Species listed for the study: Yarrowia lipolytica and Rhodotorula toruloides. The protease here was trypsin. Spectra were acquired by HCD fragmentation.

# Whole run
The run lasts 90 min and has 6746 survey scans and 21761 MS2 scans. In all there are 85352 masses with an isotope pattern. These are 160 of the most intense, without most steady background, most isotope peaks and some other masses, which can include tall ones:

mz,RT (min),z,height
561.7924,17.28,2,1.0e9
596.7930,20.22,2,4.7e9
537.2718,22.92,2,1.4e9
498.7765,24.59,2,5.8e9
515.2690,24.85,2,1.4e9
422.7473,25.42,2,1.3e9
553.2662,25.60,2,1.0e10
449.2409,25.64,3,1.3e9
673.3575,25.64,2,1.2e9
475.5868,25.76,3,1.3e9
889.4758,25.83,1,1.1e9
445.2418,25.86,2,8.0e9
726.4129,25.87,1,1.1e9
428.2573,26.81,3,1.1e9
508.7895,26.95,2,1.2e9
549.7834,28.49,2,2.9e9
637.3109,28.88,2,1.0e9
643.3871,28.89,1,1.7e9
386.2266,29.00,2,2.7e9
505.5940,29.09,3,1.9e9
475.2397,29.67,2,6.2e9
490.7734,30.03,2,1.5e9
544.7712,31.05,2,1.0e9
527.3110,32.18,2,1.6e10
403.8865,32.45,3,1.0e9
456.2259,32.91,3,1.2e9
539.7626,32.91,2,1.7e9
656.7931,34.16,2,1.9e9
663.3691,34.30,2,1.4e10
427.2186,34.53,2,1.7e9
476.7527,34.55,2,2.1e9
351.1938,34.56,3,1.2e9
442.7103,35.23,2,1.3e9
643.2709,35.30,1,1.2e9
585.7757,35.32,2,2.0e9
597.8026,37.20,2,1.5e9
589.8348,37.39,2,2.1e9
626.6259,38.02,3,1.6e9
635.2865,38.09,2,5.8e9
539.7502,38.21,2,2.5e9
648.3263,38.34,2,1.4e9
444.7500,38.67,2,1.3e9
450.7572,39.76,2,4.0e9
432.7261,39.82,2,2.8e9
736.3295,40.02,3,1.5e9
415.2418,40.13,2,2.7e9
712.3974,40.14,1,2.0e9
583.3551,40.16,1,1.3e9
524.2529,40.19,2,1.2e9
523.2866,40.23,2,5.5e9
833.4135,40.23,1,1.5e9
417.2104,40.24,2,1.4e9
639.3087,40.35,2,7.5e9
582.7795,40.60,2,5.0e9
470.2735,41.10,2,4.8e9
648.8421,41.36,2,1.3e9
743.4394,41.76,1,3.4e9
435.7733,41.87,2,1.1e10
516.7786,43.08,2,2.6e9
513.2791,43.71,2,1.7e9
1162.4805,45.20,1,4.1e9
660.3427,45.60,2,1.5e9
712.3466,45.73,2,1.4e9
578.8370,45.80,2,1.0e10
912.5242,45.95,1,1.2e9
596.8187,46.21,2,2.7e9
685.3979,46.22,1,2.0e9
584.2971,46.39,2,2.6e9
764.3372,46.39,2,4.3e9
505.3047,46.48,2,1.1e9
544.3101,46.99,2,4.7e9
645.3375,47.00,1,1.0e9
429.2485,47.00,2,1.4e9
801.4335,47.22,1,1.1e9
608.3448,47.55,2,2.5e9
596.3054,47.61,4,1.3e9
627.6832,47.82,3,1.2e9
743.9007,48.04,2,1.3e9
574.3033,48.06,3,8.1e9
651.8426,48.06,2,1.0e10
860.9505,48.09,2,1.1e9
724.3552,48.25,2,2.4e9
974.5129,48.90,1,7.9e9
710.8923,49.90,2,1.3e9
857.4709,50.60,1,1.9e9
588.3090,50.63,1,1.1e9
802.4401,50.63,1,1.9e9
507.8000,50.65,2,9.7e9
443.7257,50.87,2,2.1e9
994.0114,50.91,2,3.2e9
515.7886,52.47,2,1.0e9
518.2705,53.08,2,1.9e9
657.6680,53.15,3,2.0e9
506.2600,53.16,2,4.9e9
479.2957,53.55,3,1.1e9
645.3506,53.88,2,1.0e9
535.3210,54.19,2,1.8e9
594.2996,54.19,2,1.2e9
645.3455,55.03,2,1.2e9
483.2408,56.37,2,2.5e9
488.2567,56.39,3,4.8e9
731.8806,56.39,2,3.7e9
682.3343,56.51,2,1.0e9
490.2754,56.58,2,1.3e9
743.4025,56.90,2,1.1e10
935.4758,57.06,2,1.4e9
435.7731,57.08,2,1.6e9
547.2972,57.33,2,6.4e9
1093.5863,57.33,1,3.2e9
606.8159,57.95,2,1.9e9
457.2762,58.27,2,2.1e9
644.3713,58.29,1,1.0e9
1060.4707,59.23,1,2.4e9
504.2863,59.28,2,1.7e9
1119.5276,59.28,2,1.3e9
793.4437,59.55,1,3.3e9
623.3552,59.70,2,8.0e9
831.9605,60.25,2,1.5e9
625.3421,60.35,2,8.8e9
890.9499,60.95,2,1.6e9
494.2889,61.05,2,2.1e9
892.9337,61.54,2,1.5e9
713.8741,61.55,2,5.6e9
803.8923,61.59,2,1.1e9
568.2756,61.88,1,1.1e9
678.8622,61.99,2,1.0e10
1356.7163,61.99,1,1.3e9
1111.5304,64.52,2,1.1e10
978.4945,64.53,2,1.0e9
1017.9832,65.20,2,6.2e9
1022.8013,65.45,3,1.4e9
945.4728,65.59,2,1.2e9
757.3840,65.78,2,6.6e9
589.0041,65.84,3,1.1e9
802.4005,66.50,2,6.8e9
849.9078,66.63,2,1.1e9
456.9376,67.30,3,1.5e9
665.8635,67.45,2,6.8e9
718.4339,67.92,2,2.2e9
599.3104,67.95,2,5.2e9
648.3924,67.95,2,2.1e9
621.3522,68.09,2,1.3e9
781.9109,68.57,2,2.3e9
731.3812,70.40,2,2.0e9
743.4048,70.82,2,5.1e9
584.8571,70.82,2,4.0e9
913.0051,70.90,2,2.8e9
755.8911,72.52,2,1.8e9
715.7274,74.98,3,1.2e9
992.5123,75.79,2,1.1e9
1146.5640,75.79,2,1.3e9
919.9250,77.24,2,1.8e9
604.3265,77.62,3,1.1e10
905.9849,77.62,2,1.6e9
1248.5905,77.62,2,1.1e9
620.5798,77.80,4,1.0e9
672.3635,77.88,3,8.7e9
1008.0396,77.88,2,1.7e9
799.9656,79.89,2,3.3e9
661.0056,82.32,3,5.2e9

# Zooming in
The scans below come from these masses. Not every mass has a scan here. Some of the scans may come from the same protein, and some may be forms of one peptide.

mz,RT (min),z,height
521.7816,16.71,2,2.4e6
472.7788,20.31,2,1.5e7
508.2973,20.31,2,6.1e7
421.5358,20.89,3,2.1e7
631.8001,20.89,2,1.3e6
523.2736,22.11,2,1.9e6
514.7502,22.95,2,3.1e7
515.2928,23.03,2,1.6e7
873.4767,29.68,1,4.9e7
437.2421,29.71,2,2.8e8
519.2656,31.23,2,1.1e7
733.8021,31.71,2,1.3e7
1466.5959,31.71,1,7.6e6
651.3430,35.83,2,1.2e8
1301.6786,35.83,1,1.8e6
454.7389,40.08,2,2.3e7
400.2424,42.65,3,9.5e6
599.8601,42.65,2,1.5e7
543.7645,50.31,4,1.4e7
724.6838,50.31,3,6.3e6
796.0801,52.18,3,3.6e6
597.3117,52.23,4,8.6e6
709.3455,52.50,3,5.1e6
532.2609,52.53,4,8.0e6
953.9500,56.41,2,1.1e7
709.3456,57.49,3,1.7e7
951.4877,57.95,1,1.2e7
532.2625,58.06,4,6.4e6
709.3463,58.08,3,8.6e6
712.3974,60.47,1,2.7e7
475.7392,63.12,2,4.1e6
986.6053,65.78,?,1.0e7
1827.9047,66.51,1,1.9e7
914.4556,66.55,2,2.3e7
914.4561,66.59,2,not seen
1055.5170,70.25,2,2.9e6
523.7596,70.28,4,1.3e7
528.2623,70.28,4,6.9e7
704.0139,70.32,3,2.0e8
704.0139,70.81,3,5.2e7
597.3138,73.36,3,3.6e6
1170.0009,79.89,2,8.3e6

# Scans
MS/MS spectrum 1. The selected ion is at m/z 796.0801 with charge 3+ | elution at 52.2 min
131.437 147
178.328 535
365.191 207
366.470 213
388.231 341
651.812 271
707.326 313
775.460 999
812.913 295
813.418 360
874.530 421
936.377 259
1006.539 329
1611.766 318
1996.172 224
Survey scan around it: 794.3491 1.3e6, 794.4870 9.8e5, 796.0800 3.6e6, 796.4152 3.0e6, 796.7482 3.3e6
Annotated peaks: 775.460 y7 | 388.231 y7²⁺ | 874.530 y8 +V | 1006.539 y18²⁺ | 707.326 b13²⁺ | 1611.766 b15 +VV
Peptide: SSAEPTRNPVMDQVVPPGHLVR 0.60

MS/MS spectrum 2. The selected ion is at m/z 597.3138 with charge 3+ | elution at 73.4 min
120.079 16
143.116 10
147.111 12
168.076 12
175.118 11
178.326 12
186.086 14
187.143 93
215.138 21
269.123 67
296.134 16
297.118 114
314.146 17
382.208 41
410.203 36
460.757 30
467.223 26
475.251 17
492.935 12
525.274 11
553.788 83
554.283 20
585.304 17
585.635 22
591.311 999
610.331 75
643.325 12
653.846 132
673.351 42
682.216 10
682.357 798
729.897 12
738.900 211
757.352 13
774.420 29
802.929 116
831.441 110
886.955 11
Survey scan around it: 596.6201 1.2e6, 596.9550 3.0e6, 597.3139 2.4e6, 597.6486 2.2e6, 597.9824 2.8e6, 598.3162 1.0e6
Annotated peaks: 175.118 y1 +R | 460.757 y9²⁺ | 525.274 y10²⁺ +E | 553.788 y11²⁺ +G | 610.331 y12²⁺ +L | 653.846 y13²⁺ +S | 682.357 y14²⁺ +G | 738.900 y15²⁺ +L | 774.420 y16²⁺ +A | 802.929 y17²⁺ +G | 831.441 y18²⁺ +G | 186.086 b2 +QG | 314.146 b4 +GA | 643.325 y7-NH3 | 673.351 y14-H2O²⁺ | 729.897 y15-H2O²⁺ | 168.076 b2-H2O | 296.134 b4-H2O | 297.118 b4-NH3 | 410.203 b5-NH3 | 467.223 b6-NH3 | 591.311 parent-H2O³⁺ | 120.079 F immonium
Peptide: QGGALGSLGELFGGAGSRR 0.99

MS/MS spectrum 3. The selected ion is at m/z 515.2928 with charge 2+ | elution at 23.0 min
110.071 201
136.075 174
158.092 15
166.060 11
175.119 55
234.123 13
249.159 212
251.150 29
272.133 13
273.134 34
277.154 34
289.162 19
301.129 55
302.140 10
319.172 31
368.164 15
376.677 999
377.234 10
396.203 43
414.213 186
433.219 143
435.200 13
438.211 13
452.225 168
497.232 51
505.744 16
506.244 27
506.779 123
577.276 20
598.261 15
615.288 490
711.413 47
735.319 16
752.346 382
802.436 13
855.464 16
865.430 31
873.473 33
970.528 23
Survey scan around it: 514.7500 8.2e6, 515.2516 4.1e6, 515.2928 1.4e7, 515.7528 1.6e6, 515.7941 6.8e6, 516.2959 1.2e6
Annotated peaks: 175.119 y1 +R | 319.172 y3 +SG | 802.436 y8 | 873.473 y9 +A | 711.413 b7 | 855.464 b9 +SG | 158.092 y1-NH3 | 302.140 y3-NH3 | 506.779 parent-NH3²⁺
Peptide: RALLGAESGR 0.85
Likely also present: YLHYYNR (2+, m/z 514.75): 277.154 b2 | 289.162 y2 | 414.213 b3 | 452.225 y3 | 577.276 b4 | 615.288 y4 | 752.346 y5 | 865.430 y6

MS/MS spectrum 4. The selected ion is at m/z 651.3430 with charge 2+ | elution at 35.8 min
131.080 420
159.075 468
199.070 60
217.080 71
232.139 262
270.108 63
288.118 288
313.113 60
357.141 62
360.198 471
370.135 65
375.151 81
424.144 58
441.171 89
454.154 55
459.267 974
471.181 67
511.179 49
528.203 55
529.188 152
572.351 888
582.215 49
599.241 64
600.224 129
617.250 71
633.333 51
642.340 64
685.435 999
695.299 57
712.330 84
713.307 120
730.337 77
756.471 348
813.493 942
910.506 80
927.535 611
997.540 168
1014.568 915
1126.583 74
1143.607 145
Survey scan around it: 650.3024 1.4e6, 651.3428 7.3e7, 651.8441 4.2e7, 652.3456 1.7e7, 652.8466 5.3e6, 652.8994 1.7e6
Annotated peaks: 232.139 y2 +GR | 360.198 y3 +Q | 459.267 y4 +V | 572.351 y5 +I | 685.435 y6 +L | 756.471 y7 +A | 813.493 y8 +G | 927.535 y9 +N | 1014.568 y10 +S | 1143.607 y11 +E | 159.075 b2 +SA | 288.118 b3 +E | 375.151 b4 +S | 617.250 b7 +NGA | 730.337 b8 +L | 910.506 y9-NH3 | 997.540 y10-NH3 | 1126.583 y11-NH3 | 270.108 b3-H2O | 357.141 b4-H2O | 471.181 b5-H2O | 528.203 b6-H2O | 529.188 b6-NH3 | 599.241 b7-H2O | 600.224 b7-NH3 | 712.330 b8-H2O | 713.307 b8-NH3 | 131.080 a2 | 642.340 parent-H2O²⁺ | 199.070 internal-ES-H2O | 217.080 internal-ES
Peptide: SAESNGALIVQGR 0.99

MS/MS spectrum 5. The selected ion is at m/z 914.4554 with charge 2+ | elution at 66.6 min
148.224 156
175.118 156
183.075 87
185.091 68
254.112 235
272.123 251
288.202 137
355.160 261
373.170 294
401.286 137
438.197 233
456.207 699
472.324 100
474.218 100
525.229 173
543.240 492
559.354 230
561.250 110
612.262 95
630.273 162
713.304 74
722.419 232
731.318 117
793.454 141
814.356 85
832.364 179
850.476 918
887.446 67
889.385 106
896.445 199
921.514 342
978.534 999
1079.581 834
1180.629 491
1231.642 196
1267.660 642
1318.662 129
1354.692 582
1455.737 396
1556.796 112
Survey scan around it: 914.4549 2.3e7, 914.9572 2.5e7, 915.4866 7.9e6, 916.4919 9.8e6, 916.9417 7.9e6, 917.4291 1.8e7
Annotated peaks: 175.118 y1 +R | 288.202 y2 +L | 401.286 y3 +L | 472.324 y4 +A | 559.354 y5 +S | 722.419 y6 +Y | 793.454 y7 +A | 850.476 y8 +G | 921.514 y9 +A | 978.534 y10 +G | 1079.581 y11 +T | 1180.629 y12 +T | 1267.660 y13 +S | 1354.692 y14 +S | 1455.737 y15 +T | 1556.796 y16 +T | 272.123 b3 +(+42.01)-ASA | 373.170 b4 +T | 474.218 b5 +T | 561.250 b6 +S | 183.075 b2-H2O | 254.112 b3-H2O | 355.160 b4-H2O | 456.207 b5-H2O | 543.240 b6-H2O | 630.273 b7-H2O | 731.318 b8-H2O | 832.364 b9-H2O | 889.385 b10-H2O
Peptide: (+42.01)-ASATTSSTTGAGAYSALLR 0.99

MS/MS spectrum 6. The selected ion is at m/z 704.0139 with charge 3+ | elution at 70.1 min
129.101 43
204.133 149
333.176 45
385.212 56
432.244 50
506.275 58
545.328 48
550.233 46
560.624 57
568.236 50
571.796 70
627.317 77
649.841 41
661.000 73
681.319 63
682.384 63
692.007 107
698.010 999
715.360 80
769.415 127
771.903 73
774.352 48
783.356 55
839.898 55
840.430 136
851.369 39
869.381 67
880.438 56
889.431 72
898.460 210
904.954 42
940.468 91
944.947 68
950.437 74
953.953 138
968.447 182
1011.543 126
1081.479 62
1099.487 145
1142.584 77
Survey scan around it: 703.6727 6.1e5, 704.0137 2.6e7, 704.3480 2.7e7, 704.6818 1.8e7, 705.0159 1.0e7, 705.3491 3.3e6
Annotated peaks: 204.133 y2 +GK | 333.176 y3 +E | 432.244 y4 +V | 545.328 y5 +L | 682.384 y6 +H | 769.415 y7 +S | 385.212 y7²⁺ | 898.460 y8 +E | 1011.543 y9 +I | 506.275 y9²⁺ | 1142.584 y10 +M | 571.796 y10²⁺ | 649.841 y12²⁺ +GV | 715.360 y13²⁺ +M | 771.903 y14²⁺ +I | 840.430 y15²⁺ +H | 904.954 y16²⁺ +E | 940.468 y17²⁺ +A | 627.317 y17³⁺ | 661.000 y18³⁺ +T | 568.236 b5 | 681.319 b6 +I | 869.381 b8 +MG | 968.447 b9 +V | 1099.487 b10 +M | 783.356 b14²⁺ | 839.898 b15²⁺ +L | 889.431 b16²⁺ +V | 953.953 b17²⁺ +E | 129.101 y1-H2O | 851.369 b8-H2O | 950.437 b9-H2O | 1081.479 b10-H2O | 774.352 b14-H2O²⁺ | 944.947 b17-H2O²⁺ | 698.010 parent-H2O³⁺
Peptide: ETAEHIMGVMIESHLVEGK 0.99

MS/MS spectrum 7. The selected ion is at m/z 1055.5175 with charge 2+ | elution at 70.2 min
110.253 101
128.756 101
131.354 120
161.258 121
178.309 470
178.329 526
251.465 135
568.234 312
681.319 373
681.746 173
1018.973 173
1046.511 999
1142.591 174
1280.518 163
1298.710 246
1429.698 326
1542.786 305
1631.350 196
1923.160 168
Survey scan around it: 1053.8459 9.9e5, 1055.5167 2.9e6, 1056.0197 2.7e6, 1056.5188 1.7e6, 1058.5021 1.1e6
The same neutral mass as scan 6, in a different charge state and at about the same time. Recurring here: that scan's b5, b6 and y10.
Annotated peaks: 1142.591 y10 | 1429.698 y13 +MGV | 1542.786 y14 +I | 568.234 b5 | 681.319 b6 +I | 1046.511 parent-H2O²⁺
Peptide: ETAEHIMGVMIESHLVEGK 0.60

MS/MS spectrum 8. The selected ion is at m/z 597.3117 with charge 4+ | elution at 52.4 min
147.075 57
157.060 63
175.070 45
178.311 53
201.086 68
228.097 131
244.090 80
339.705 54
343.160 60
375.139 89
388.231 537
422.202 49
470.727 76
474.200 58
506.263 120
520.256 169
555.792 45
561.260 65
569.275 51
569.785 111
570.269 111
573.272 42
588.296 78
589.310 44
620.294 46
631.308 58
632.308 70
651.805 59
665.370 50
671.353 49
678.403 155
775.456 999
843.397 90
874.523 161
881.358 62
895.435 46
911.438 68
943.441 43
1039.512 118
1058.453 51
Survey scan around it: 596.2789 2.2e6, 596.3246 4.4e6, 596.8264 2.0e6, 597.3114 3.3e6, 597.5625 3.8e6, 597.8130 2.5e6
Annotated peaks: 678.403 y6 | 339.705 y6²⁺ | 775.456 y7 +P | 388.231 y7²⁺ | 874.523 y8 +V | 175.070 b2 +SS | 843.397 b8 | 422.202 b8²⁺ | 470.727 b9²⁺ +P | 1039.512 b10 +V | 520.256 b10²⁺ | 157.060 b2-H2O | 228.097 b3-H2O | 147.075 a2 | 201.086 internal-AE | 244.090 internal-DQ | 343.160 internal-DQV | 474.200 internal-VMDQ | 665.370 internal-PTRNPV
Peptide: SSAEPTRNPVMDQVVPPGHLVR 0.90

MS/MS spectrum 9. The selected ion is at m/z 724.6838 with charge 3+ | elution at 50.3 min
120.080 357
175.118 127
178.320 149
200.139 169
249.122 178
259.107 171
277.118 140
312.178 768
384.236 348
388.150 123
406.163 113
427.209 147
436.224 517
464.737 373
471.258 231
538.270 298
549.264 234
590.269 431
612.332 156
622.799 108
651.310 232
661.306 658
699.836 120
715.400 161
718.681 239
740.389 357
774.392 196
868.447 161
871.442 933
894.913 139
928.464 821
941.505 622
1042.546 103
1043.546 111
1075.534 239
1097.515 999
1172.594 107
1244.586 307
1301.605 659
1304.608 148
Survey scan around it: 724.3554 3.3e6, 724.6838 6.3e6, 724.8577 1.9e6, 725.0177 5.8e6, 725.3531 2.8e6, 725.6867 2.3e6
Annotated peaks: 175.118 y1 +R | 312.178 y2 +H | 427.209 y3 +D | 590.269 y4 +Y | 661.306 y5 +A | 774.392 y6 +L | 871.442 y7 +P | 436.224 y7²⁺ | 928.464 y8 +G | 464.737 y8²⁺ | 1075.534 y9 +F | 538.270 y9²⁺ | 1304.608 y12 +GGD | 894.913 y16²⁺ | 384.236 b3 +NLR | 612.332 b5 +PM | 740.389 b6 +Q | 868.447 b7 +Q | 1097.515 b10 +GGD | 549.264 b10²⁺ | 1244.586 b11 +F | 622.799 b11²⁺ | 1301.605 b12 +G | 651.310 b12²⁺ | 699.836 b13²⁺ +P | 200.139 a2 | 718.681 parent-H2O³⁺ | 120.080 F immonium
Peptide: NLRPMQQGGDFGPLAYDHR 0.99

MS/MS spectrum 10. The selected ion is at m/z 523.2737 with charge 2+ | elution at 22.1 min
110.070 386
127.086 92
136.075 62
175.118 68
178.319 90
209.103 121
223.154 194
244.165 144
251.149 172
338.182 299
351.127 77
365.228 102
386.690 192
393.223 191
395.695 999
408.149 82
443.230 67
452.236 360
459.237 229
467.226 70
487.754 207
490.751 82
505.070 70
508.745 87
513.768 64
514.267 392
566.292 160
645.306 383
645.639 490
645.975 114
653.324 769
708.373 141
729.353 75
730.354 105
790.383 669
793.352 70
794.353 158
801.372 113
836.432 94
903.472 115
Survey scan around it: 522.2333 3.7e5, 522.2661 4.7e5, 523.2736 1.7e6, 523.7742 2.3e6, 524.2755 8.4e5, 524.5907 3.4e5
Annotated peaks: 175.118 y1 +R | 338.182 y2 +Y | 467.226 y3 +E | 566.292 y4 +V | 653.324 y5 +S | 790.383 y6 +H | 395.695 y6²⁺ | 903.472 y7 +I | 452.236 y7²⁺ | 487.754 y8²⁺ +A | 393.223 b4 | 708.373 b7 +SVE | 386.690 y6-H2O²⁺ | 443.230 y7-H2O²⁺ | 365.228 a4 | 514.267 parent-H2O²⁺ | 223.154 internal-IH-CO | 251.149 internal-IH | 110.070 H immonium | 136.075 Y immonium
Peptide: AAIHSVEYR 0.99

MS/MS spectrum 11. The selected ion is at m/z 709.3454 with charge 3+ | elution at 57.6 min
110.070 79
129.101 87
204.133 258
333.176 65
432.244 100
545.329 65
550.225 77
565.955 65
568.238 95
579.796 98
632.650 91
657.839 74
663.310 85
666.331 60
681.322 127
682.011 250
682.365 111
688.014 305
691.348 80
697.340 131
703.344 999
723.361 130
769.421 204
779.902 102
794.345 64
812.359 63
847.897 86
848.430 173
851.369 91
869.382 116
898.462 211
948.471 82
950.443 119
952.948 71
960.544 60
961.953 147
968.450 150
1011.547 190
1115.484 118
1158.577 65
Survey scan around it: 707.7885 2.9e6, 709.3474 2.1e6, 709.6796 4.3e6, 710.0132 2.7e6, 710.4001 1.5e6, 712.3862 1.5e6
Relative to scan 6, this peptide measures about 15.99 Da heavier. Shared peaks include that scan's b9, y2, y3, y4, y5, y7, y8 and y9. Shifted by that mass, divided by the ion's charge: that scan's b10 to 1115.484, b15²⁺ to 847.897, b17²⁺ to 961.953, y10 to 1158.577, y10²⁺ to 579.796.
Annotated peaks: 204.133 y2 +GK | 333.176 y3 +E | 432.244 y4 +V | 545.329 y5 +L | 769.421 y7 +SH | 898.462 y8 +E | 1011.547 y9 +I | 1158.577 y10 +M(+15.99) | 579.796 y10²⁺ | 657.839 y12²⁺ +GV | 723.361 y13²⁺ +M | 779.902 y14²⁺ +I | 848.430 y15²⁺ +H | 948.471 y17²⁺ +AE | 632.650 y17³⁺ | 666.331 y18³⁺ +T | 568.238 b5 | 681.322 b6 +I | 812.359 b7 +M | 869.382 b8 +G | 968.450 b9 +V | 1115.484 b10 +M(+15.99) | 847.897 b15²⁺ | 961.953 b17²⁺ +VE | 129.101 y1-H2O | 550.225 b5-H2O | 663.310 b6-H2O | 794.345 b7-H2O | 851.369 b8-H2O | 950.443 b9-H2O | 952.948 b17-H2O²⁺ | 688.014 parent-CH4SO³⁺ | 703.344 parent-H2O³⁺ | 110.070 H immonium
Peptide: ETAEHIMGVM(+15.99)IESHLVEGK 0.99

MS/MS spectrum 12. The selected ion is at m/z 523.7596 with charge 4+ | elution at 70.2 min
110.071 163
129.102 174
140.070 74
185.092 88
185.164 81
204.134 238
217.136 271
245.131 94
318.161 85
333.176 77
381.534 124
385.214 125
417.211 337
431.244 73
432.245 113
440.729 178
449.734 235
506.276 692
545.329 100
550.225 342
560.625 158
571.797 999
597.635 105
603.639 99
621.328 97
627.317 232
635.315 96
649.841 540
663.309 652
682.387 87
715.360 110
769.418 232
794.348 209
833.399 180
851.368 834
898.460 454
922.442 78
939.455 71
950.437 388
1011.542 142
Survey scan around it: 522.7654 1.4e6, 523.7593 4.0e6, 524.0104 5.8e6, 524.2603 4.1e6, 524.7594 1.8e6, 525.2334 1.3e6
Compared with scan 6, the neutral mass is about 18.01 Da lighter. Recurring here: scan 6's y7²⁺, y8, y9, y9²⁺, y10²⁺, y12²⁺, y13²⁺ and y17³⁺. Moved by the same mass: scan 6's b5 to 550.225, b6 to 663.309, b8 to 851.368, b9 to 950.437.
Annotated peaks: 204.134 y2 +GK | 333.176 y3 +E | 432.245 y4 +V | 545.329 y5 +L | 682.387 y6 +H | 769.418 y7 +S | 385.214 y7²⁺ | 898.460 y8 +E | 449.734 y8²⁺ | 1011.542 y9 +I | 506.276 y9²⁺ | 571.797 y10²⁺ +M | 381.534 y10³⁺ | 621.328 y11²⁺ +V | 649.841 y12²⁺ +G | 715.360 y13²⁺ +M | 560.625 y15³⁺ +HI | 603.639 y16³⁺ +E | 627.317 y17³⁺ +A | 550.225 b5 | 663.309 b6 +I | 794.348 b7 +M | 851.368 b8 +G | 950.437 b9 +V | 129.102 y1-H2O | 440.729 y8-H2O²⁺ | 185.092 a2 | 635.315 a6 | 922.442 a9 | 217.136 internal-IM-CO | 245.131 internal-IM | 110.071 H immonium
Peptide: (-18.01)-ETAEHIMGVMIESHLVEGK 0.70

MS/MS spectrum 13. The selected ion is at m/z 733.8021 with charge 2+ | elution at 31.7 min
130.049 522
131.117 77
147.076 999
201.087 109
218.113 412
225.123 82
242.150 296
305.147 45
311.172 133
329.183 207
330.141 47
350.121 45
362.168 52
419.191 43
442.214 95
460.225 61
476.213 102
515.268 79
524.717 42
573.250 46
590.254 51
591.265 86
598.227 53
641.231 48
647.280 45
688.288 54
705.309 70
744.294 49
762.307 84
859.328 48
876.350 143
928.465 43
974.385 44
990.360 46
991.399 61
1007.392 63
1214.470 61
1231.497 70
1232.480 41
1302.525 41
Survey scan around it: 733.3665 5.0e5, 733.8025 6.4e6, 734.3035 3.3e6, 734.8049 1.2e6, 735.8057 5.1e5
Annotated peaks: 147.076 y1 +Q | 218.113 y2 +A | 305.147 y3 +S | 362.168 y4 +G | 419.191 y5 +G | 476.213 y6 +G | 590.254 y7 +N | 647.280 y8 +G | 762.307 y9 +N(+0.98) | 876.350 y10 +N | 1007.392 y11 +M | 242.150 b2 +LQ | 329.183 b3 +S | 460.225 b4 +M | 591.265 b5 +M | 705.309 b6 +N | 991.399 b9 +N(+0.98)GN | 130.049 y1-NH3 | 201.087 y2-NH3 | 744.294 y9-H2O | 990.360 y11-NH3 | 225.123 b2-NH3 | 311.172 b3-H2O | 442.214 b4-H2O | 573.250 b5-H2O | 688.288 b6-NH3 | 974.385 b9-NH3 | 1231.497 b13-H2O | 1232.480 b13-NH3 | 1302.525 b14-H2O | 350.121 internal-SMM
Peptide: LQSMMNN(+0.98)GNGGGSAQ 0.95

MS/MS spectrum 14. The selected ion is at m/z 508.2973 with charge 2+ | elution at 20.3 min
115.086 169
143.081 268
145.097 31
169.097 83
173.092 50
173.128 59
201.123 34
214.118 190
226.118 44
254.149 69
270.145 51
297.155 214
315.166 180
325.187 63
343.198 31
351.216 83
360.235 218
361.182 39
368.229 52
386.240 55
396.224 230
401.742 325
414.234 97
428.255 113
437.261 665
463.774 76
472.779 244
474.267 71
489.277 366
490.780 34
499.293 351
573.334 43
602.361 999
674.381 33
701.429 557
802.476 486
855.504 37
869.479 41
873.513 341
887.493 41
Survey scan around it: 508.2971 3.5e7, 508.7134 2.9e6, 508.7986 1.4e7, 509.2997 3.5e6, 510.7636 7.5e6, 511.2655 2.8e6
Annotated peaks: 360.235 y3 +GRK | 489.277 y4 +E | 602.361 y5 +L | 701.429 y6 +V | 351.216 y6²⁺ | 802.476 y7 +T | 401.742 y7²⁺ | 873.513 y8 +A | 437.261 y8²⁺ | 472.779 y9²⁺ +A | 143.081 b2 +AA | 214.118 b3 +A | 315.166 b4 +T | 414.234 b5 +V | 869.479 b9 | 855.504 y8-H2O | 428.255 y8-H2O²⁺ | 463.774 y9-H2O²⁺ | 297.155 b4-H2O | 396.224 b5-H2O | 115.086 a2 | 386.240 a5 | 499.293 parent-H2O²⁺ | 145.097 internal-AT-CO | 173.092 internal-AT | 173.128 internal-TV-CO | 201.123 internal-TV | 343.198 internal-AATV
Peptide: AAATVLEGRK 0.99

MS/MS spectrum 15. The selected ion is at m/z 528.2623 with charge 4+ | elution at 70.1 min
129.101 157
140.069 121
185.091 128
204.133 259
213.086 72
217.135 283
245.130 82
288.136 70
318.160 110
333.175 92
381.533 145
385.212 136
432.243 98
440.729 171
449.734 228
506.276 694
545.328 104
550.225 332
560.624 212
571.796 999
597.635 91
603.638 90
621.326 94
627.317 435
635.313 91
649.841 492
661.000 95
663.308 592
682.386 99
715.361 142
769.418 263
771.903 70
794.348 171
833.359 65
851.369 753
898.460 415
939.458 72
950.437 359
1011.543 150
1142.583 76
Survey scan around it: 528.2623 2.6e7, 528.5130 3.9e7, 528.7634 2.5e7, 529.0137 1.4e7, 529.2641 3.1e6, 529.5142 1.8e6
Same neutral mass as scan 6, at another charge and at about the same time. Shared peaks include that scan's y9²⁺, y10, y10²⁺, y12²⁺, y13²⁺, y14²⁺, y17³⁺ and y18³⁺.
Annotated peaks: 204.133 y2 +GK | 333.175 y3 +E | 432.243 y4 +V | 545.328 y5 +L | 682.386 y6 +H | 769.418 y7 +S | 385.212 y7²⁺ | 898.460 y8 +E | 449.734 y8²⁺ | 1011.543 y9 +I | 506.276 y9²⁺ | 1142.583 y10 +M | 571.796 y10²⁺ | 381.533 y10³⁺ | 621.326 y11²⁺ +V | 649.841 y12²⁺ +G | 715.361 y13²⁺ +M | 771.903 y14²⁺ +I | 560.624 y15³⁺ +H | 603.638 y16³⁺ +E | 627.317 y17³⁺ +A | 661.000 y18³⁺ +T | 129.101 y1-H2O | 440.729 y8-H2O²⁺ | 213.086 b2-H2O | 550.225 b5-H2O | 663.308 b6-H2O | 794.348 b7-H2O | 851.369 b8-H2O | 950.437 b9-H2O | 217.135 internal-IM-CO | 245.130 internal-IM | 288.136 internal-MGV
Peptide: ETAEHIMGVMIESHLVEGK 0.99

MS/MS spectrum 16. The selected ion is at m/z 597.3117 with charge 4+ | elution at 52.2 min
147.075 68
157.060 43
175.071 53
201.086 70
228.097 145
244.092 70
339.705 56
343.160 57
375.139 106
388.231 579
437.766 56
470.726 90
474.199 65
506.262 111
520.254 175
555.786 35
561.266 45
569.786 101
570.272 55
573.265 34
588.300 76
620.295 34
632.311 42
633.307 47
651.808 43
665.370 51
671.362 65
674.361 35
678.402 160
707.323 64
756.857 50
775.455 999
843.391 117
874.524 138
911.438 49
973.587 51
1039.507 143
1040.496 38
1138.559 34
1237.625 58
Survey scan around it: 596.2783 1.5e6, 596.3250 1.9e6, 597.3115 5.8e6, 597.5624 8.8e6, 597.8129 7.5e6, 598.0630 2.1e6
The same precursor as scan 8 and at about the same time. Shared peaks include scan 8's b9²⁺, b10, b10²⁺, y6, y6²⁺, y7, y7²⁺ and y8.
Annotated peaks: 678.402 y6 | 339.705 y6²⁺ | 775.455 y7 +P | 388.231 y7²⁺ | 874.524 y8 +V | 437.766 y8²⁺ | 973.587 y9 +V | 674.361 y12²⁺ +MDQ | 671.362 y18³⁺ | 175.071 b2 +SS | 843.391 b8 | 470.726 b9²⁺ +P | 1039.507 b10 +V | 520.254 b10²⁺ | 707.323 b13²⁺ +MDQ | 756.857 b14²⁺ +V | 157.060 b2-H2O | 228.097 b3-H2O | 147.075 a2 | 201.086 internal-AE | 244.092 internal-DQ | 343.160 internal-DQV | 474.199 internal-VMDQ | 665.370 internal-PTRNPV
Peptide: SSAEPTRNPVMDQVVPPGHLVR 0.90

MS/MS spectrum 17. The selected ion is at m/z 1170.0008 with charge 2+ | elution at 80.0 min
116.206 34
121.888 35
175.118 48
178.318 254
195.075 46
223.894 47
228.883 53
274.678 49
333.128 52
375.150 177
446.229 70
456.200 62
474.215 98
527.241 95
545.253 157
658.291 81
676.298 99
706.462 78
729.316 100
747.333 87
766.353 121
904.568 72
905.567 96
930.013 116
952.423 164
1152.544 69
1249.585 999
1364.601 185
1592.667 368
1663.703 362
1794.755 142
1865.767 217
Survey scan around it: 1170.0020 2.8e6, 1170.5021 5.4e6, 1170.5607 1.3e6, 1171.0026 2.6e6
Annotated peaks: 175.118 y1 +R | 766.353 y5 | 952.423 y7 +GE | 1152.544 y9 +SL | 1249.585 y10 +P | 1364.601 y11 +D | 1592.667 y12 +C(+125.05) | 1663.703 y13 +A | 1794.755 y14 +M | 1865.767 y15 +A | 375.150 b4 | 474.215 b5 +V | 545.253 b6 +A | 676.298 b7 +M | 747.333 b8 +A | 527.241 b6-H2O | 658.291 b7-H2O | 729.316 b8-H2O
Peptide: ATSDVAMAC(+125.05)DPSLGEC(+125.05)SYLR 0.99

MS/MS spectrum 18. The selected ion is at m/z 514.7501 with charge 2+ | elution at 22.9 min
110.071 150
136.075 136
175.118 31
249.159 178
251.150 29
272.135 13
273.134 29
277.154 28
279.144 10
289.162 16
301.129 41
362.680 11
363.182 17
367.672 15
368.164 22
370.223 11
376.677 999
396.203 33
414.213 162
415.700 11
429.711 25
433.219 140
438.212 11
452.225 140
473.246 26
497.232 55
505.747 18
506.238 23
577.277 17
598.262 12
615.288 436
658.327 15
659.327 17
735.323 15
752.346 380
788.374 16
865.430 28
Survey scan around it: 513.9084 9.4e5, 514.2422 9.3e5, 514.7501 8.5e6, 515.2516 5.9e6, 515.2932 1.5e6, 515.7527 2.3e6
Annotated peaks: 175.118 y1 +R | 289.162 y2 +N | 452.225 y3 +Y | 615.288 y4 +Y | 752.346 y5 +H | 376.677 y5²⁺ | 865.430 y6 +L | 433.219 y6²⁺ | 277.154 b2 +YL | 414.213 b3 +H | 577.277 b4 +Y | 272.135 y2-NH3 | 598.262 y4-NH3 | 735.323 y5-NH3 | 368.164 y5-NH3²⁺ | 396.203 b3-H2O | 249.159 a2 | 505.747 parent-H2O²⁺ | 506.238 parent-NH3²⁺ | 251.150 internal-LH | 273.134 internal-HY-CO | 301.129 internal-HY | 110.071 H immonium | 136.075 Y immonium
Peptide: YLHYYNR 0.99

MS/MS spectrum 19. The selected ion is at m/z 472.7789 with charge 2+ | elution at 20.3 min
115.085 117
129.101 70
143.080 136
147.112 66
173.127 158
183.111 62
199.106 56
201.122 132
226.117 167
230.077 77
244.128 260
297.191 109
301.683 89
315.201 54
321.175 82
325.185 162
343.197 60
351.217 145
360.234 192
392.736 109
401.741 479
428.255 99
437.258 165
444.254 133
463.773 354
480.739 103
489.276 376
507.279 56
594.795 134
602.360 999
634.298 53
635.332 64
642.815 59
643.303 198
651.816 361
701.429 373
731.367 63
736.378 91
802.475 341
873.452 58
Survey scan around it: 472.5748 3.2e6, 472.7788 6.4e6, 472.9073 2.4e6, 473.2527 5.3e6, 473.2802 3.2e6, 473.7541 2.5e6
Relative to scan 14, this peptide measures about 71.04 Da lighter. The two peak together, so the shorter may have broken off the longer in the ion source. The peaks in common include scan 14's y3, y4, y5, y6, y6²⁺, y7, y7²⁺ and y8²⁺. Moved by the same mass: scan 14's b4 to 244.128 (b3 here), b5 to 343.197 (b4 here).
Annotated peaks: 147.112 y1 +K | 360.234 y3 +GR | 489.276 y4 +E | 602.360 y5 +L | 301.683 y5²⁺ | 701.429 y6 +V | 351.217 y6²⁺ | 802.475 y7 +T | 401.741 y7²⁺ | 437.258 y8²⁺ +A | 143.080 b2 +AA | 244.128 b3 +T | 343.197 b4 +V | 129.101 y1-H2O | 392.736 y7-H2O²⁺ | 428.255 y8-H2O²⁺ | 226.117 b3-H2O | 325.185 b4-H2O | 115.085 a2 | 315.201 a4 | 463.773 parent-H2O²⁺ | 173.127 internal-TV-CO | 183.111 internal-TV-H2O | 201.122 internal-TV
Peptide: AATVLEGRK 0.99

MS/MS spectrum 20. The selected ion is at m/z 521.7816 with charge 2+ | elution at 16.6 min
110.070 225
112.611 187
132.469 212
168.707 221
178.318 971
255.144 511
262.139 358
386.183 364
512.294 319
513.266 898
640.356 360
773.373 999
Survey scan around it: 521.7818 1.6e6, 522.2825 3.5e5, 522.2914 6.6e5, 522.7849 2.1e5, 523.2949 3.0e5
Annotated peaks: 773.373 y7 | 512.294 b5 | 640.356 b6 +Q | 255.144 y2-NH3 | 386.183 y3-NH3 | 513.266 parent-NH3²⁺
Peptide: LRNGAQMPR 0.85

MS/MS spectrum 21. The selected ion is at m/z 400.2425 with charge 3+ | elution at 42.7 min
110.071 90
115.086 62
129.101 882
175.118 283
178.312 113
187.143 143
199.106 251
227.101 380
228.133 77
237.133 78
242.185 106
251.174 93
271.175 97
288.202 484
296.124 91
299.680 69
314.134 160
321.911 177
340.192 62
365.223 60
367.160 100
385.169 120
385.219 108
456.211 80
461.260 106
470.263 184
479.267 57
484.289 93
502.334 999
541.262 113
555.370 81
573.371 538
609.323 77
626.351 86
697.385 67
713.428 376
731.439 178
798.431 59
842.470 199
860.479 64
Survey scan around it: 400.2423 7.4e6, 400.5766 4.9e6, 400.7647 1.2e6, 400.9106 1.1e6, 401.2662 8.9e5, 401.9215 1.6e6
Annotated peaks: 175.118 y1 +R | 288.202 y2 +L | 502.334 y4 +TL | 573.371 y5 +A | 731.439 y7 +SA | 860.479 y8 +E | 479.267 y9²⁺ +P | 242.185 b2 +LK | 626.351 b6 | 697.385 b7 +A | 798.431 b8 +T | 271.175 y2-NH3 | 713.428 y7-H2O | 842.470 y8-H2O | 470.263 y9-H2O²⁺ | 609.323 b6-NH3 | 340.192 b7-H2O²⁺ | 199.106 internal-PE-CO | 227.101 internal-PE | 296.124 internal-PES-H2O | 314.134 internal-PES | 385.169 internal-PESA
Peptide: LKPESAATLLR 0.99

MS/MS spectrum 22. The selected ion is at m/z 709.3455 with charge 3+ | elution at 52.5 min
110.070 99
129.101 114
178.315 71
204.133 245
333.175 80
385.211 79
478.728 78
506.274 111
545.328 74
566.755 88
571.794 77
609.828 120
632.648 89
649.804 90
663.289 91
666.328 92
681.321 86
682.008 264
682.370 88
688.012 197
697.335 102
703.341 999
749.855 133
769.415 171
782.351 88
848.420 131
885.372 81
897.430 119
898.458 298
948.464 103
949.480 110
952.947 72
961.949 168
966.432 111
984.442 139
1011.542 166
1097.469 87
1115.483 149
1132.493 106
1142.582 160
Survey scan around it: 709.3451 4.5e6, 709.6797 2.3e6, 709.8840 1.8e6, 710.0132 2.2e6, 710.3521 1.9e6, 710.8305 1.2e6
Same precursor as scan 11, but 5 min earlier. A modification may sit on another residue here, which would move the fragments between the two sites. Recurring here: that scan's y5, y7, y8, y9, y15²⁺, y17²⁺, y17³⁺ and y18³⁺.
Annotated peaks: 204.133 y2 +GK | 333.175 y3 +E | 545.328 y5 +LV | 769.415 y7 +SH | 385.211 y7²⁺ | 898.458 y8 +E | 1011.542 y9 +I | 506.274 y9²⁺ | 1142.582 y10 +M | 571.794 y10²⁺ | 848.420 y15²⁺ | 948.464 y17²⁺ +AE | 632.648 y17³⁺ | 666.328 y18³⁺ +T | 681.321 b6 | 885.372 b8 +M(+15.99)G | 984.442 b9 +V | 1115.483 b10 +M | 897.430 b16²⁺ | 961.949 b17²⁺ +E | 129.101 y1-H2O | 966.432 b9-H2O | 1097.469 b10-H2O | 782.351 b14-H2O²⁺ | 952.947 b17-H2O²⁺ | 688.012 parent-CH4SO³⁺ | 703.341 parent-H2O³⁺ | 110.070 H immonium
Peptide: ETAEHIM(+15.99)GVMIESHLVEGK 0.99

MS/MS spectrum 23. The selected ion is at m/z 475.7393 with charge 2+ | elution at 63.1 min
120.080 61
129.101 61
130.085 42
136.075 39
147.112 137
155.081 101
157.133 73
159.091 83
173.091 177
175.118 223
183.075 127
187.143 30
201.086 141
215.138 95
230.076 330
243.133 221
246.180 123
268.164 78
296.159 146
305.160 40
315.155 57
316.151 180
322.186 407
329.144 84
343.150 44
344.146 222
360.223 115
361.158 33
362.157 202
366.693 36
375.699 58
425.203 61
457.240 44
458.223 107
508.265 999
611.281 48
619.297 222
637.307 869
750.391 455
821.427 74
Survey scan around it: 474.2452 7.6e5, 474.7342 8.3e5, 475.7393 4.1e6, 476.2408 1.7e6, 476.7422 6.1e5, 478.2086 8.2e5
Annotated peaks: 175.118 y1 +R | 322.186 y2 +F | 508.265 y3 +W | 637.307 y4 +E | 750.391 y5 +L | 375.699 y5²⁺ | 821.427 y6 +A | 201.086 b2 +EA | 305.160 y2-NH3 | 619.297 y4-H2O | 366.693 y5-H2O²⁺ | 183.075 b2-H2O | 296.159 b3-H2O | 425.203 b4-H2O | 611.281 b5-H2O | 173.091 a2 | 215.138 internal-LE-CO | 243.133 internal-LE | 120.080 F immonium | 159.091 W immonium
Peptide: EALEWFR 0.99

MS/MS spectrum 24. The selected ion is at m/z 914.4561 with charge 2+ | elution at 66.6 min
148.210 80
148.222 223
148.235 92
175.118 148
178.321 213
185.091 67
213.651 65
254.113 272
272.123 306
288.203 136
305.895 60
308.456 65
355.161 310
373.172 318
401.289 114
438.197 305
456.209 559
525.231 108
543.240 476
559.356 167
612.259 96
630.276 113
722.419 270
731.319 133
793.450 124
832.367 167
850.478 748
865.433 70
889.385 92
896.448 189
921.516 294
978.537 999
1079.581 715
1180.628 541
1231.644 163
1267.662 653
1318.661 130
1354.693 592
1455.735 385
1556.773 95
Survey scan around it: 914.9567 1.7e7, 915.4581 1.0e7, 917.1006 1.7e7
Same precursor as scan 5 and at about the same time. Recurring here: scan 5's y9, y10, y11, y12, y13, y14, y15 and y16.
Annotated peaks: 175.118 y1 +R | 288.203 y2 +L | 401.289 y3 +L | 559.356 y5 +SA | 722.419 y6 +Y | 793.450 y7 +A | 850.478 y8 +G | 921.516 y9 +A | 978.537 y10 +G | 1079.581 y11 +T | 1180.628 y12 +T | 1267.662 y13 +S | 1354.693 y14 +S | 1455.735 y15 +T | 1556.773 y16 +T | 272.123 b3 +(+42.01)-ASA | 373.172 b4 +T | 254.113 b3-H2O | 355.161 b4-H2O | 456.209 b5-H2O | 543.240 b6-H2O | 630.276 b7-H2O | 731.319 b8-H2O | 832.367 b9-H2O | 889.385 b10-H2O
Peptide: (+42.01)-ASATTSSTTGAGAYSALLR 0.99

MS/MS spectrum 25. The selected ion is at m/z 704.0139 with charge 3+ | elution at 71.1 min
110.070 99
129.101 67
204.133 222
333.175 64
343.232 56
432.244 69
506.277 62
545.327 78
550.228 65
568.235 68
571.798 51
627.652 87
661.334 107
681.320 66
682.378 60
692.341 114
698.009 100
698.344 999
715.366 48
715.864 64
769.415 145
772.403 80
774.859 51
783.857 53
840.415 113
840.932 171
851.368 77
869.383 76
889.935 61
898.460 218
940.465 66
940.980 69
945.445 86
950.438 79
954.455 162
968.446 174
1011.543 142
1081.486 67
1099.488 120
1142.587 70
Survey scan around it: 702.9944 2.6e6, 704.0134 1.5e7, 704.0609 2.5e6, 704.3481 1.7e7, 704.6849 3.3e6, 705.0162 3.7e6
Same precursor as scan 6. Shared peaks include that scan's y7, y8, y9, y9²⁺, y10, y10²⁺, y13²⁺ and y17²⁺.
Annotated peaks: 204.133 y2 +GK | 333.175 y3 +E | 432.244 y4 +V | 545.327 y5 +L | 682.378 y6 +H | 769.415 y7 +S | 898.460 y8 +E | 1011.543 y9 +I | 506.277 y9²⁺ | 1142.587 y10 +M | 571.798 y10²⁺ | 715.366 y13²⁺ +MGV | 940.465 y17²⁺ | 568.235 b5 | 681.320 b6 +I | 869.383 b8 +MG | 968.446 b9 +V | 1099.488 b10 +M | 129.101 y1-H2O | 550.228 b5-H2O | 851.368 b8-H2O | 950.438 b9-H2O | 1081.486 b10-H2O | 698.009 parent-H2O³⁺ | 698.344 parent-NH3³⁺ | 110.070 H immonium | 715.864 y13²⁺+i
Peptide: ETAEHIMGVMIESHLVEGK 0.99

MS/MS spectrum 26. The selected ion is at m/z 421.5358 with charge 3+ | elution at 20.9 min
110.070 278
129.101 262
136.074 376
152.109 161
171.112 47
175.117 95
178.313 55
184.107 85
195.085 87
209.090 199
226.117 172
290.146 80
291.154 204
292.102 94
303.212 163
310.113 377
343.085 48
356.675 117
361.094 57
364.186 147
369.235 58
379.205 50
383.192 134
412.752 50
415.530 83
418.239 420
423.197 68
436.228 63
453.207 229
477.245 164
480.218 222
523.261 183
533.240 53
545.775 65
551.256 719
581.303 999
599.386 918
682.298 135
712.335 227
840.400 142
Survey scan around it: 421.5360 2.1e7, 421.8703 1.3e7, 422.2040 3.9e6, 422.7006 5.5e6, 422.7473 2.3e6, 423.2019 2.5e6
Annotated peaks: 303.212 y2 +RK | 152.109 y2²⁺ | 418.239 y3 +D | 581.303 y4 +Y | 291.154 y4²⁺ | 712.335 y5 +M | 356.675 y5²⁺ | 840.400 y7 +GA | 477.245 y8²⁺ +I | 545.775 y9²⁺ +H | 364.186 y9³⁺ | 310.113 b3 +N(+0.98)GH | 423.197 b4 +I | 480.218 b5 +G | 551.256 b6 +A | 682.298 b7 +M | 129.101 y1-H2O | 383.192 y6-H2O²⁺ | 292.102 b3-H2O | 533.240 b6-H2O | 523.261 a6 | 415.530 parent-H2O³⁺ | 171.112 internal-IG | 195.085 internal-GH | 379.205 internal-HIGA | 110.070 H immonium | 136.074 Y immonium
Peptide: N(+0.98)GHIGAMYDRK 0.99

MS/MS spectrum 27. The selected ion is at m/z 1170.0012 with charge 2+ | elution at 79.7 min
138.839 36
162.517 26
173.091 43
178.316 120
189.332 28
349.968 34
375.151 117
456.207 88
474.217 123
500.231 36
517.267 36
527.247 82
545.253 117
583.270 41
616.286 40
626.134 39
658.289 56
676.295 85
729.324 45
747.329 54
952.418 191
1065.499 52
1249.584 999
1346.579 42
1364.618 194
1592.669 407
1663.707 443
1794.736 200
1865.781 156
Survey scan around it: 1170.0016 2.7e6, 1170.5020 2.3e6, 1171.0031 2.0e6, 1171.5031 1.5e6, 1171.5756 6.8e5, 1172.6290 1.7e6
Same precursor as scan 17 and at about the same time. The peaks in common include scan 17's b8, y7, y10, y11, y12, y13, y14 and y15.
Annotated peaks: 952.418 y7 | 1065.499 y8 +L | 1249.584 y10 +PS | 1364.618 y11 +D | 1592.669 y12 +C(+125.05) | 1663.707 y13 +A | 1794.736 y14 +M | 1865.781 y15 +A | 173.091 b2 +AT | 375.151 b4 +SD | 474.217 b5 +V | 545.253 b6 +A | 676.295 b7 +M | 747.329 b8 +A | 616.286 y10-H2O²⁺ | 456.207 b5-H2O | 527.247 b6-H2O | 658.289 b7-H2O | 729.324 b8-H2O
Peptide: ATSDVAMAC(+125.05)DPSLGEC(+125.05)SYLR 0.99

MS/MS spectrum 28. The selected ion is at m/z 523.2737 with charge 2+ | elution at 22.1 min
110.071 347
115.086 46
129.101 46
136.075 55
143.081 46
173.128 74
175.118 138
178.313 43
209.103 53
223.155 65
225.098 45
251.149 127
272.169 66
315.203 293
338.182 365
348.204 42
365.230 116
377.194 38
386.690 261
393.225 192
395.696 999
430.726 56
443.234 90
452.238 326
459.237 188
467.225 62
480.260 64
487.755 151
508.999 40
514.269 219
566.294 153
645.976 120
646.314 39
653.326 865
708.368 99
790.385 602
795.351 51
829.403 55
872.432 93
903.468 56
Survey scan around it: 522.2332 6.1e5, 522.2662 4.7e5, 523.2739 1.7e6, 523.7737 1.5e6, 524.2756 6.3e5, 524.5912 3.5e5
The same precursor as scan 10 and at about the same time. The peaks in common include scan 10's y3, y4, y5, y6, y6²⁺, y7, y7²⁺ and y8²⁺.
Annotated peaks: 175.118 y1 +R | 338.182 y2 +Y | 467.225 y3 +E | 566.294 y4 +V | 653.326 y5 +S | 790.385 y6 +H | 395.696 y6²⁺ | 903.468 y7 +I | 452.238 y7²⁺ | 487.755 y8²⁺ +A | 143.081 b2 +AA | 393.225 b4 +IH | 480.260 b5 +S | 708.368 b7 +VE | 386.690 y6-H2O²⁺ | 443.234 y7-H2O²⁺ | 115.086 a2 | 365.230 a4 | 514.269 parent-H2O²⁺ | 223.155 internal-IH-CO | 225.098 internal-HS | 251.149 internal-IH | 110.071 H immonium | 136.075 Y immonium
Peptide: AAIHSVEYR 0.99

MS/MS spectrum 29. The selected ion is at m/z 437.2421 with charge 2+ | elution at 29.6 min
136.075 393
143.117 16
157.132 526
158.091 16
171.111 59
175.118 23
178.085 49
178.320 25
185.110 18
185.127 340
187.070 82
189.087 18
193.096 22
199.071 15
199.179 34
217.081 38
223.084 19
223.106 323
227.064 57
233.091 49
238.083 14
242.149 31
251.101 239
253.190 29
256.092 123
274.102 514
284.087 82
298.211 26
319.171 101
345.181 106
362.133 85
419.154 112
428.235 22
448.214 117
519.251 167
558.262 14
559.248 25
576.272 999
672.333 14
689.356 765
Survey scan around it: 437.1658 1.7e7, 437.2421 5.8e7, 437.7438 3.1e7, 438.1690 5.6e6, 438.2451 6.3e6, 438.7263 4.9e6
Annotated peaks: 175.118 y1 +R | 319.171 y3 +SG | 448.214 y4 +E | 519.251 y5 +A | 576.272 y6 +G | 689.356 y7 +L | 345.181 y7²⁺ | 185.127 b2 +AL | 298.211 b3 +L | 158.091 y1-NH3 | 558.262 y6-H2O | 559.248 y6-NH3 | 672.333 y7-NH3 | 157.132 a2 | 428.235 parent-H2O²⁺ | 143.117 internal-LG-CO | 171.111 internal-LG | 189.087 internal-ES-CO | 199.071 internal-ES-H2O | 217.081 internal-ES | 242.149 internal-LGA | 256.092 internal-ESG-H2O | 274.102 internal-ESG
Peptide: ALLGAESGR 0.99

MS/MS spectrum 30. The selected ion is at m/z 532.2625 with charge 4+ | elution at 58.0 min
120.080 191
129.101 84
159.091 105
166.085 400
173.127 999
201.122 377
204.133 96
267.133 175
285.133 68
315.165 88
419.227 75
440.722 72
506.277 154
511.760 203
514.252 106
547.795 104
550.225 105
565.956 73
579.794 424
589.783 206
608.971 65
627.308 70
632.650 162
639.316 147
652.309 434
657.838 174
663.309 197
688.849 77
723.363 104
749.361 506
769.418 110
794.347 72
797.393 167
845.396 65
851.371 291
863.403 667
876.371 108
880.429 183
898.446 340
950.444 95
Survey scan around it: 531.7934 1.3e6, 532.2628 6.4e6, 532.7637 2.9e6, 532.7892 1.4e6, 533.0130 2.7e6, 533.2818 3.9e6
The same neutral mass as scan 22, at another charge, but 6 min later. A modification may sit on another residue here, which would move the fragments between the two sites. Recurring here: that scan's y2, y7, y9²⁺ and y17³⁺.
Annotated peaks: 204.133 y2 +GK | 769.418 y7 | 506.277 y9²⁺ +IE | 579.794 y10²⁺ +M(+15.99) | 657.838 y12²⁺ +GV | 723.363 y13²⁺ +M | 565.956 y15³⁺ +HI | 608.971 y16³⁺ +E | 632.650 y17³⁺ +A | 129.101 y1-H2O | 315.165 y3-H2O | 547.795 y10-CH4SO²⁺ | 550.225 b5-H2O | 663.309 b6-H2O | 794.347 b7-H2O | 851.371 b8-H2O | 950.444 b9-H2O
Peptide: ETAEHIMGVM(+15.99)IESHLVEGK 0.99

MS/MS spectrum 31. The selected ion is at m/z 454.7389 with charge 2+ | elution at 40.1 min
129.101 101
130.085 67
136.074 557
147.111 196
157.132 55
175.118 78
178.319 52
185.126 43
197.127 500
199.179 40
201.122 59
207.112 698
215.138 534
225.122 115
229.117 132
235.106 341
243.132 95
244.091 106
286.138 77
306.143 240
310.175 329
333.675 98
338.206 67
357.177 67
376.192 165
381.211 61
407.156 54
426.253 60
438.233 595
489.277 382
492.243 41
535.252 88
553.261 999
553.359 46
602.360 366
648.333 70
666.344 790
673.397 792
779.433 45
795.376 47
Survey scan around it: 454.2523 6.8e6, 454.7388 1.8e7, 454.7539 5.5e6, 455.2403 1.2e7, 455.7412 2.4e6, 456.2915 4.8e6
Annotated peaks: 147.111 y1 +K | 310.175 y2 +Y | 381.211 y3 +A | 438.233 y4 +G | 553.261 y5 +D | 666.344 y6 +L | 333.675 y6²⁺ | 779.433 y7 +L | 243.132 b2 +EL | 129.101 y1-H2O | 130.085 y1-NH3 | 535.252 y5-H2O | 648.333 y6-H2O | 225.122 b2-H2O | 338.206 b3-H2O | 215.138 a2 | 201.122 internal-LD-CO | 229.117 internal-LD | 244.091 internal-DGA | 286.138 internal-LDG | 357.177 internal-LDGA | 407.156 internal-DGAY | 136.074 Y immonium
Peptide: ELLDGAYK 0.99
Likely also present: AYALLSNR (2+, m/z 454.25): 175.118 y1 | 235.106 b2 | 306.143 b3 | 376.192 y3 | 489.277 y4 | 602.360 y5 | 673.397 y6

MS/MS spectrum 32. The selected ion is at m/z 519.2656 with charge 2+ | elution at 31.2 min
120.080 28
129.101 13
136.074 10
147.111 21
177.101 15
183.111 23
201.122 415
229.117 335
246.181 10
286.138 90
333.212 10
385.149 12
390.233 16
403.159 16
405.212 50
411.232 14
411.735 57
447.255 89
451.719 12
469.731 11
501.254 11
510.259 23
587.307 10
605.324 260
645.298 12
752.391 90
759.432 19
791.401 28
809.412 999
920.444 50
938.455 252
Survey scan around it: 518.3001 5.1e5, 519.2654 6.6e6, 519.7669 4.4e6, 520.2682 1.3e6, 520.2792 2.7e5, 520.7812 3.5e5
Annotated peaks: 147.111 y1 +K | 246.181 y2 +V | 333.212 y3 +S | 390.233 y4 +G | 447.255 y5 +G | 605.324 y7 +SA | 752.391 y8 +F | 809.412 y9 +G | 405.212 y9²⁺ | 938.455 y10 +E | 469.731 y10²⁺ | 229.117 b2 +VE | 286.138 b3 +G | 129.101 y1-H2O | 587.307 y7-H2O | 791.401 y9-H2O | 920.444 y10-H2O | 201.122 a2 | 510.259 parent-H2O²⁺ | 120.080 F immonium
Peptide: VEGFSAGGSVK 0.99

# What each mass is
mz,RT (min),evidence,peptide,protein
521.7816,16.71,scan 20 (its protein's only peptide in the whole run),LRNGAQMPR,FGENESH: predicted gene_17.15 protein (A0A0K3CVH3) (rests on one peptide)
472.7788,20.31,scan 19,AATVLEGRK,3-deoxy-7-phosphoheptulonate synthase (A0A2T0AFG1)
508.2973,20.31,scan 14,AAATVLEGRK,3-deoxy-7-phosphoheptulonate synthase (A0A2T0AFG1)
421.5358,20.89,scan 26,N(+0.98)GHIGAMYDRK,BY PROTMAP: gi|472587995|gb|EMS25491.1| mitochondrial ribosomal small-subunit protein Mrp51 [Rhodosporidium toruloides NP11] gi|647401502|emb|CDR47792.1| RHTO0S15e01926g1_1 [Rhodosporidium toruloides] (A0A0K3CHU2)
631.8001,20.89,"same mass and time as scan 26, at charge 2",N(+0.98)GHIGAMYDRK,BY PROTMAP: gi|472587995|gb|EMS25491.1| mitochondrial ribosomal small-subunit protein Mrp51 [Rhodosporidium toruloides NP11] gi|647401502|emb|CDR47792.1| RHTO0S15e01926g1_1 [Rhodosporidium toruloides] (A0A0K3CHU2)
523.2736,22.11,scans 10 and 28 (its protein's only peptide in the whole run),AAIHSVEYR,Alpha/Beta hydrolase fold (A0A2S9ZWW3) (rests on one peptide)
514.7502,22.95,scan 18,YLHYYNR,RBR-type E3 ubiquitin transferase (A0A0K3CNY1)
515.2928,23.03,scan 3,RALLGAESGR,3-deoxy-7-phosphoheptulonate synthase (A0A2T0AFG1)
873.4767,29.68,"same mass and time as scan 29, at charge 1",ALLGAESGR,3-deoxy-7-phosphoheptulonate synthase (A0A2T0AFG1)
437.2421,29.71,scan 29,ALLGAESGR,3-deoxy-7-phosphoheptulonate synthase (A0A2T0AFG1)
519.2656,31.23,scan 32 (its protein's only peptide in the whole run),VEGFSAGGSVK,cystathionine beta-synthase (A0A2T0A4L2) (rests on one peptide)
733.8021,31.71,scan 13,LQSMMNN(+0.98)GNGGGSAQ,BY PROTMAP: gi|472587995|gb|EMS25491.1| mitochondrial ribosomal small-subunit protein Mrp51 [Rhodosporidium toruloides NP11] gi|647401502|emb|CDR47792.1| RHTO0S15e01926g1_1 [Rhodosporidium toruloides] (A0A0K3CHU2)
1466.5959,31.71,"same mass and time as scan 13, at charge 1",LQSMMNN(+0.98)GNGGGSAQ,BY PROTMAP: gi|472587995|gb|EMS25491.1| mitochondrial ribosomal small-subunit protein Mrp51 [Rhodosporidium toruloides NP11] gi|647401502|emb|CDR47792.1| RHTO0S15e01926g1_1 [Rhodosporidium toruloides] (A0A0K3CHU2)
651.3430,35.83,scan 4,SAESNGALIVQGR,Capsular associated protein (A0A0K3CCT8)
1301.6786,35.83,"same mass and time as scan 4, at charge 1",SAESNGALIVQGR,Capsular associated protein (A0A0K3CCT8)
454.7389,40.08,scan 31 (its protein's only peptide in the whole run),ELLDGAYK,Protein phosphatase (A0A2T0A7V8) (rests on one peptide)
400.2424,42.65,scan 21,LKPESAATLLR,RBR-type E3 ubiquitin transferase (A0A0K3CNY1)
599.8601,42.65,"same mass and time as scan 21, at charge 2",LKPESAATLLR,RBR-type E3 ubiquitin transferase (A0A0K3CNY1)
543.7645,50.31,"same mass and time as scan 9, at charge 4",NLRPMQQGGDFGPLAYDHR,Chitin synthase activator (A0A2S9ZW51)
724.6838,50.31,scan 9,NLRPMQQGGDFGPLAYDHR,Chitin synthase activator (A0A2S9ZW51)
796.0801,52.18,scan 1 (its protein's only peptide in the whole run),SSAEPTRNPVMDQVVPPGHLVR (uncertain),"RHTO0S08e03642g1_1 (A0A061B9M7), if the peptide is right (rests on one peptide)"
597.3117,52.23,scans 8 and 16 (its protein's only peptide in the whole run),SSAEPTRNPVMDQVVPPGHLVR,RHTO0S08e03642g1_1 (A0A061B9M7) (rests on one peptide)
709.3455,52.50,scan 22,ETAEHIM(+15.99)GVMIESHLVEGK,3-deoxy-7-phosphoheptulonate synthase (A0A2T0AFG1)
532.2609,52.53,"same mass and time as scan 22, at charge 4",ETAEHIM(+15.99)GVMIESHLVEGK,3-deoxy-7-phosphoheptulonate synthase (A0A2T0AFG1)
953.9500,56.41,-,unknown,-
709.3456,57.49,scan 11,ETAEHIMGVM(+15.99)IESHLVEGK,3-deoxy-7-phosphoheptulonate synthase (A0A2T0AFG1)
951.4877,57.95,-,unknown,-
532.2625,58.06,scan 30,ETAEHIMGVM(+15.99)IESHLVEGK,3-deoxy-7-phosphoheptulonate synthase (A0A2T0AFG1)
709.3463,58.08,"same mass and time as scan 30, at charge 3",ETAEHIMGVM(+15.99)IESHLVEGK,3-deoxy-7-phosphoheptulonate synthase (A0A2T0AFG1)
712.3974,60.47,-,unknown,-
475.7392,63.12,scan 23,EALEWFR,Chitin synthase activator (A0A2S9ZW51)
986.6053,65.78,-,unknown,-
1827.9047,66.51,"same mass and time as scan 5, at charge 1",(+42.01)-ASATTSSTTGAGAYSALLR,BY PROTMAP: gi|472587995|gb|EMS25491.1| mitochondrial ribosomal small-subunit protein Mrp51 [Rhodosporidium toruloides NP11] gi|647401502|emb|CDR47792.1| RHTO0S15e01926g1_1 [Rhodosporidium toruloides] (A0A0K3CHU2)
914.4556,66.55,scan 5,(+42.01)-ASATTSSTTGAGAYSALLR,BY PROTMAP: gi|472587995|gb|EMS25491.1| mitochondrial ribosomal small-subunit protein Mrp51 [Rhodosporidium toruloides NP11] gi|647401502|emb|CDR47792.1| RHTO0S15e01926g1_1 [Rhodosporidium toruloides] (A0A0K3CHU2)
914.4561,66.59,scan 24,(+42.01)-ASATTSSTTGAGAYSALLR,BY PROTMAP: gi|472587995|gb|EMS25491.1| mitochondrial ribosomal small-subunit protein Mrp51 [Rhodosporidium toruloides NP11] gi|647401502|emb|CDR47792.1| RHTO0S15e01926g1_1 [Rhodosporidium toruloides] (A0A0K3CHU2)
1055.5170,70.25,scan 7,ETAEHIMGVMIESHLVEGK (uncertain),"3-deoxy-7-phosphoheptulonate synthase (A0A2T0AFG1), if the peptide is right"
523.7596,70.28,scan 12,(-18.01)-ETAEHIMGVMIESHLVEGK (uncertain),"3-deoxy-7-phosphoheptulonate synthase (A0A2T0AFG1), if the peptide is right"
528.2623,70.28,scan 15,ETAEHIMGVMIESHLVEGK,3-deoxy-7-phosphoheptulonate synthase (A0A2T0AFG1)
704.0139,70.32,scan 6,ETAEHIMGVMIESHLVEGK,3-deoxy-7-phosphoheptulonate synthase (A0A2T0AFG1)
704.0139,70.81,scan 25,ETAEHIMGVMIESHLVEGK,3-deoxy-7-phosphoheptulonate synthase (A0A2T0AFG1)
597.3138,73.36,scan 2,QGGALGSLGELFGGAGSRR,BY PROTMAP: gi|472587995|gb|EMS25491.1| mitochondrial ribosomal small-subunit protein Mrp51 [Rhodosporidium toruloides NP11] gi|647401502|emb|CDR47792.1| RHTO0S15e01926g1_1 [Rhodosporidium toruloides] (A0A0K3CHU2)
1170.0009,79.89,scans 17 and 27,ATSDVAMAC(+125.05)DPSLGEC(+125.05)SYLR,Capsular associated protein (A0A0K3CCT8)

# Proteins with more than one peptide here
- Scans 2, 5, 13, 24 and 26: 4 peptides of BY PROTMAP: gi|472587995|gb|EMS25491.1| mitochondrial ribosomal small-subunit protein Mrp51 [Rhodosporidium toruloides NP11] gi|647401502|emb|CDR47792.1| RHTO0S15e01926g1_1 [Rhodosporidium toruloides] (FGENESH: predicted gene_7.453, A0A0K3CHU2). These scans cover residues 2-20, 346-356, 511-529 and 579-593 of its 593 residues.
- Scans 3, 6, 11, 14, 15, 19, 22, 25, 29 and 30: 5 peptides of 3-deoxy-7-phosphoheptulonate synthase (AAT19DRAFT_12155, A0A2T0AFG1). These scans cover residues 45-54, 307-325 and 367-376 of its 409 residues. Scans 7 and 12 may belong here too.
- Scans 4, 17 and 27: 2 peptides of Capsular associated protein (FGENESH: predicted gene_6.352, A0A0K3CCT8). These scans cover residues 375-387 and 565-584 of its 755 residues.
- Scans 9 and 23: 2 peptides of Chitin synthase activator (AAT19DRAFT_11639, A0A2S9ZW51). These scans cover residues 580-586 and 730-748 of its 832 residues.
- Scans 18 and 21: 2 peptides of RBR-type E3 ubiquitin transferase (FGENESH: predicted gene_9.93, A0A0K3CNY1). These scans cover residues 453-463 and 736-742 of its 885 residues.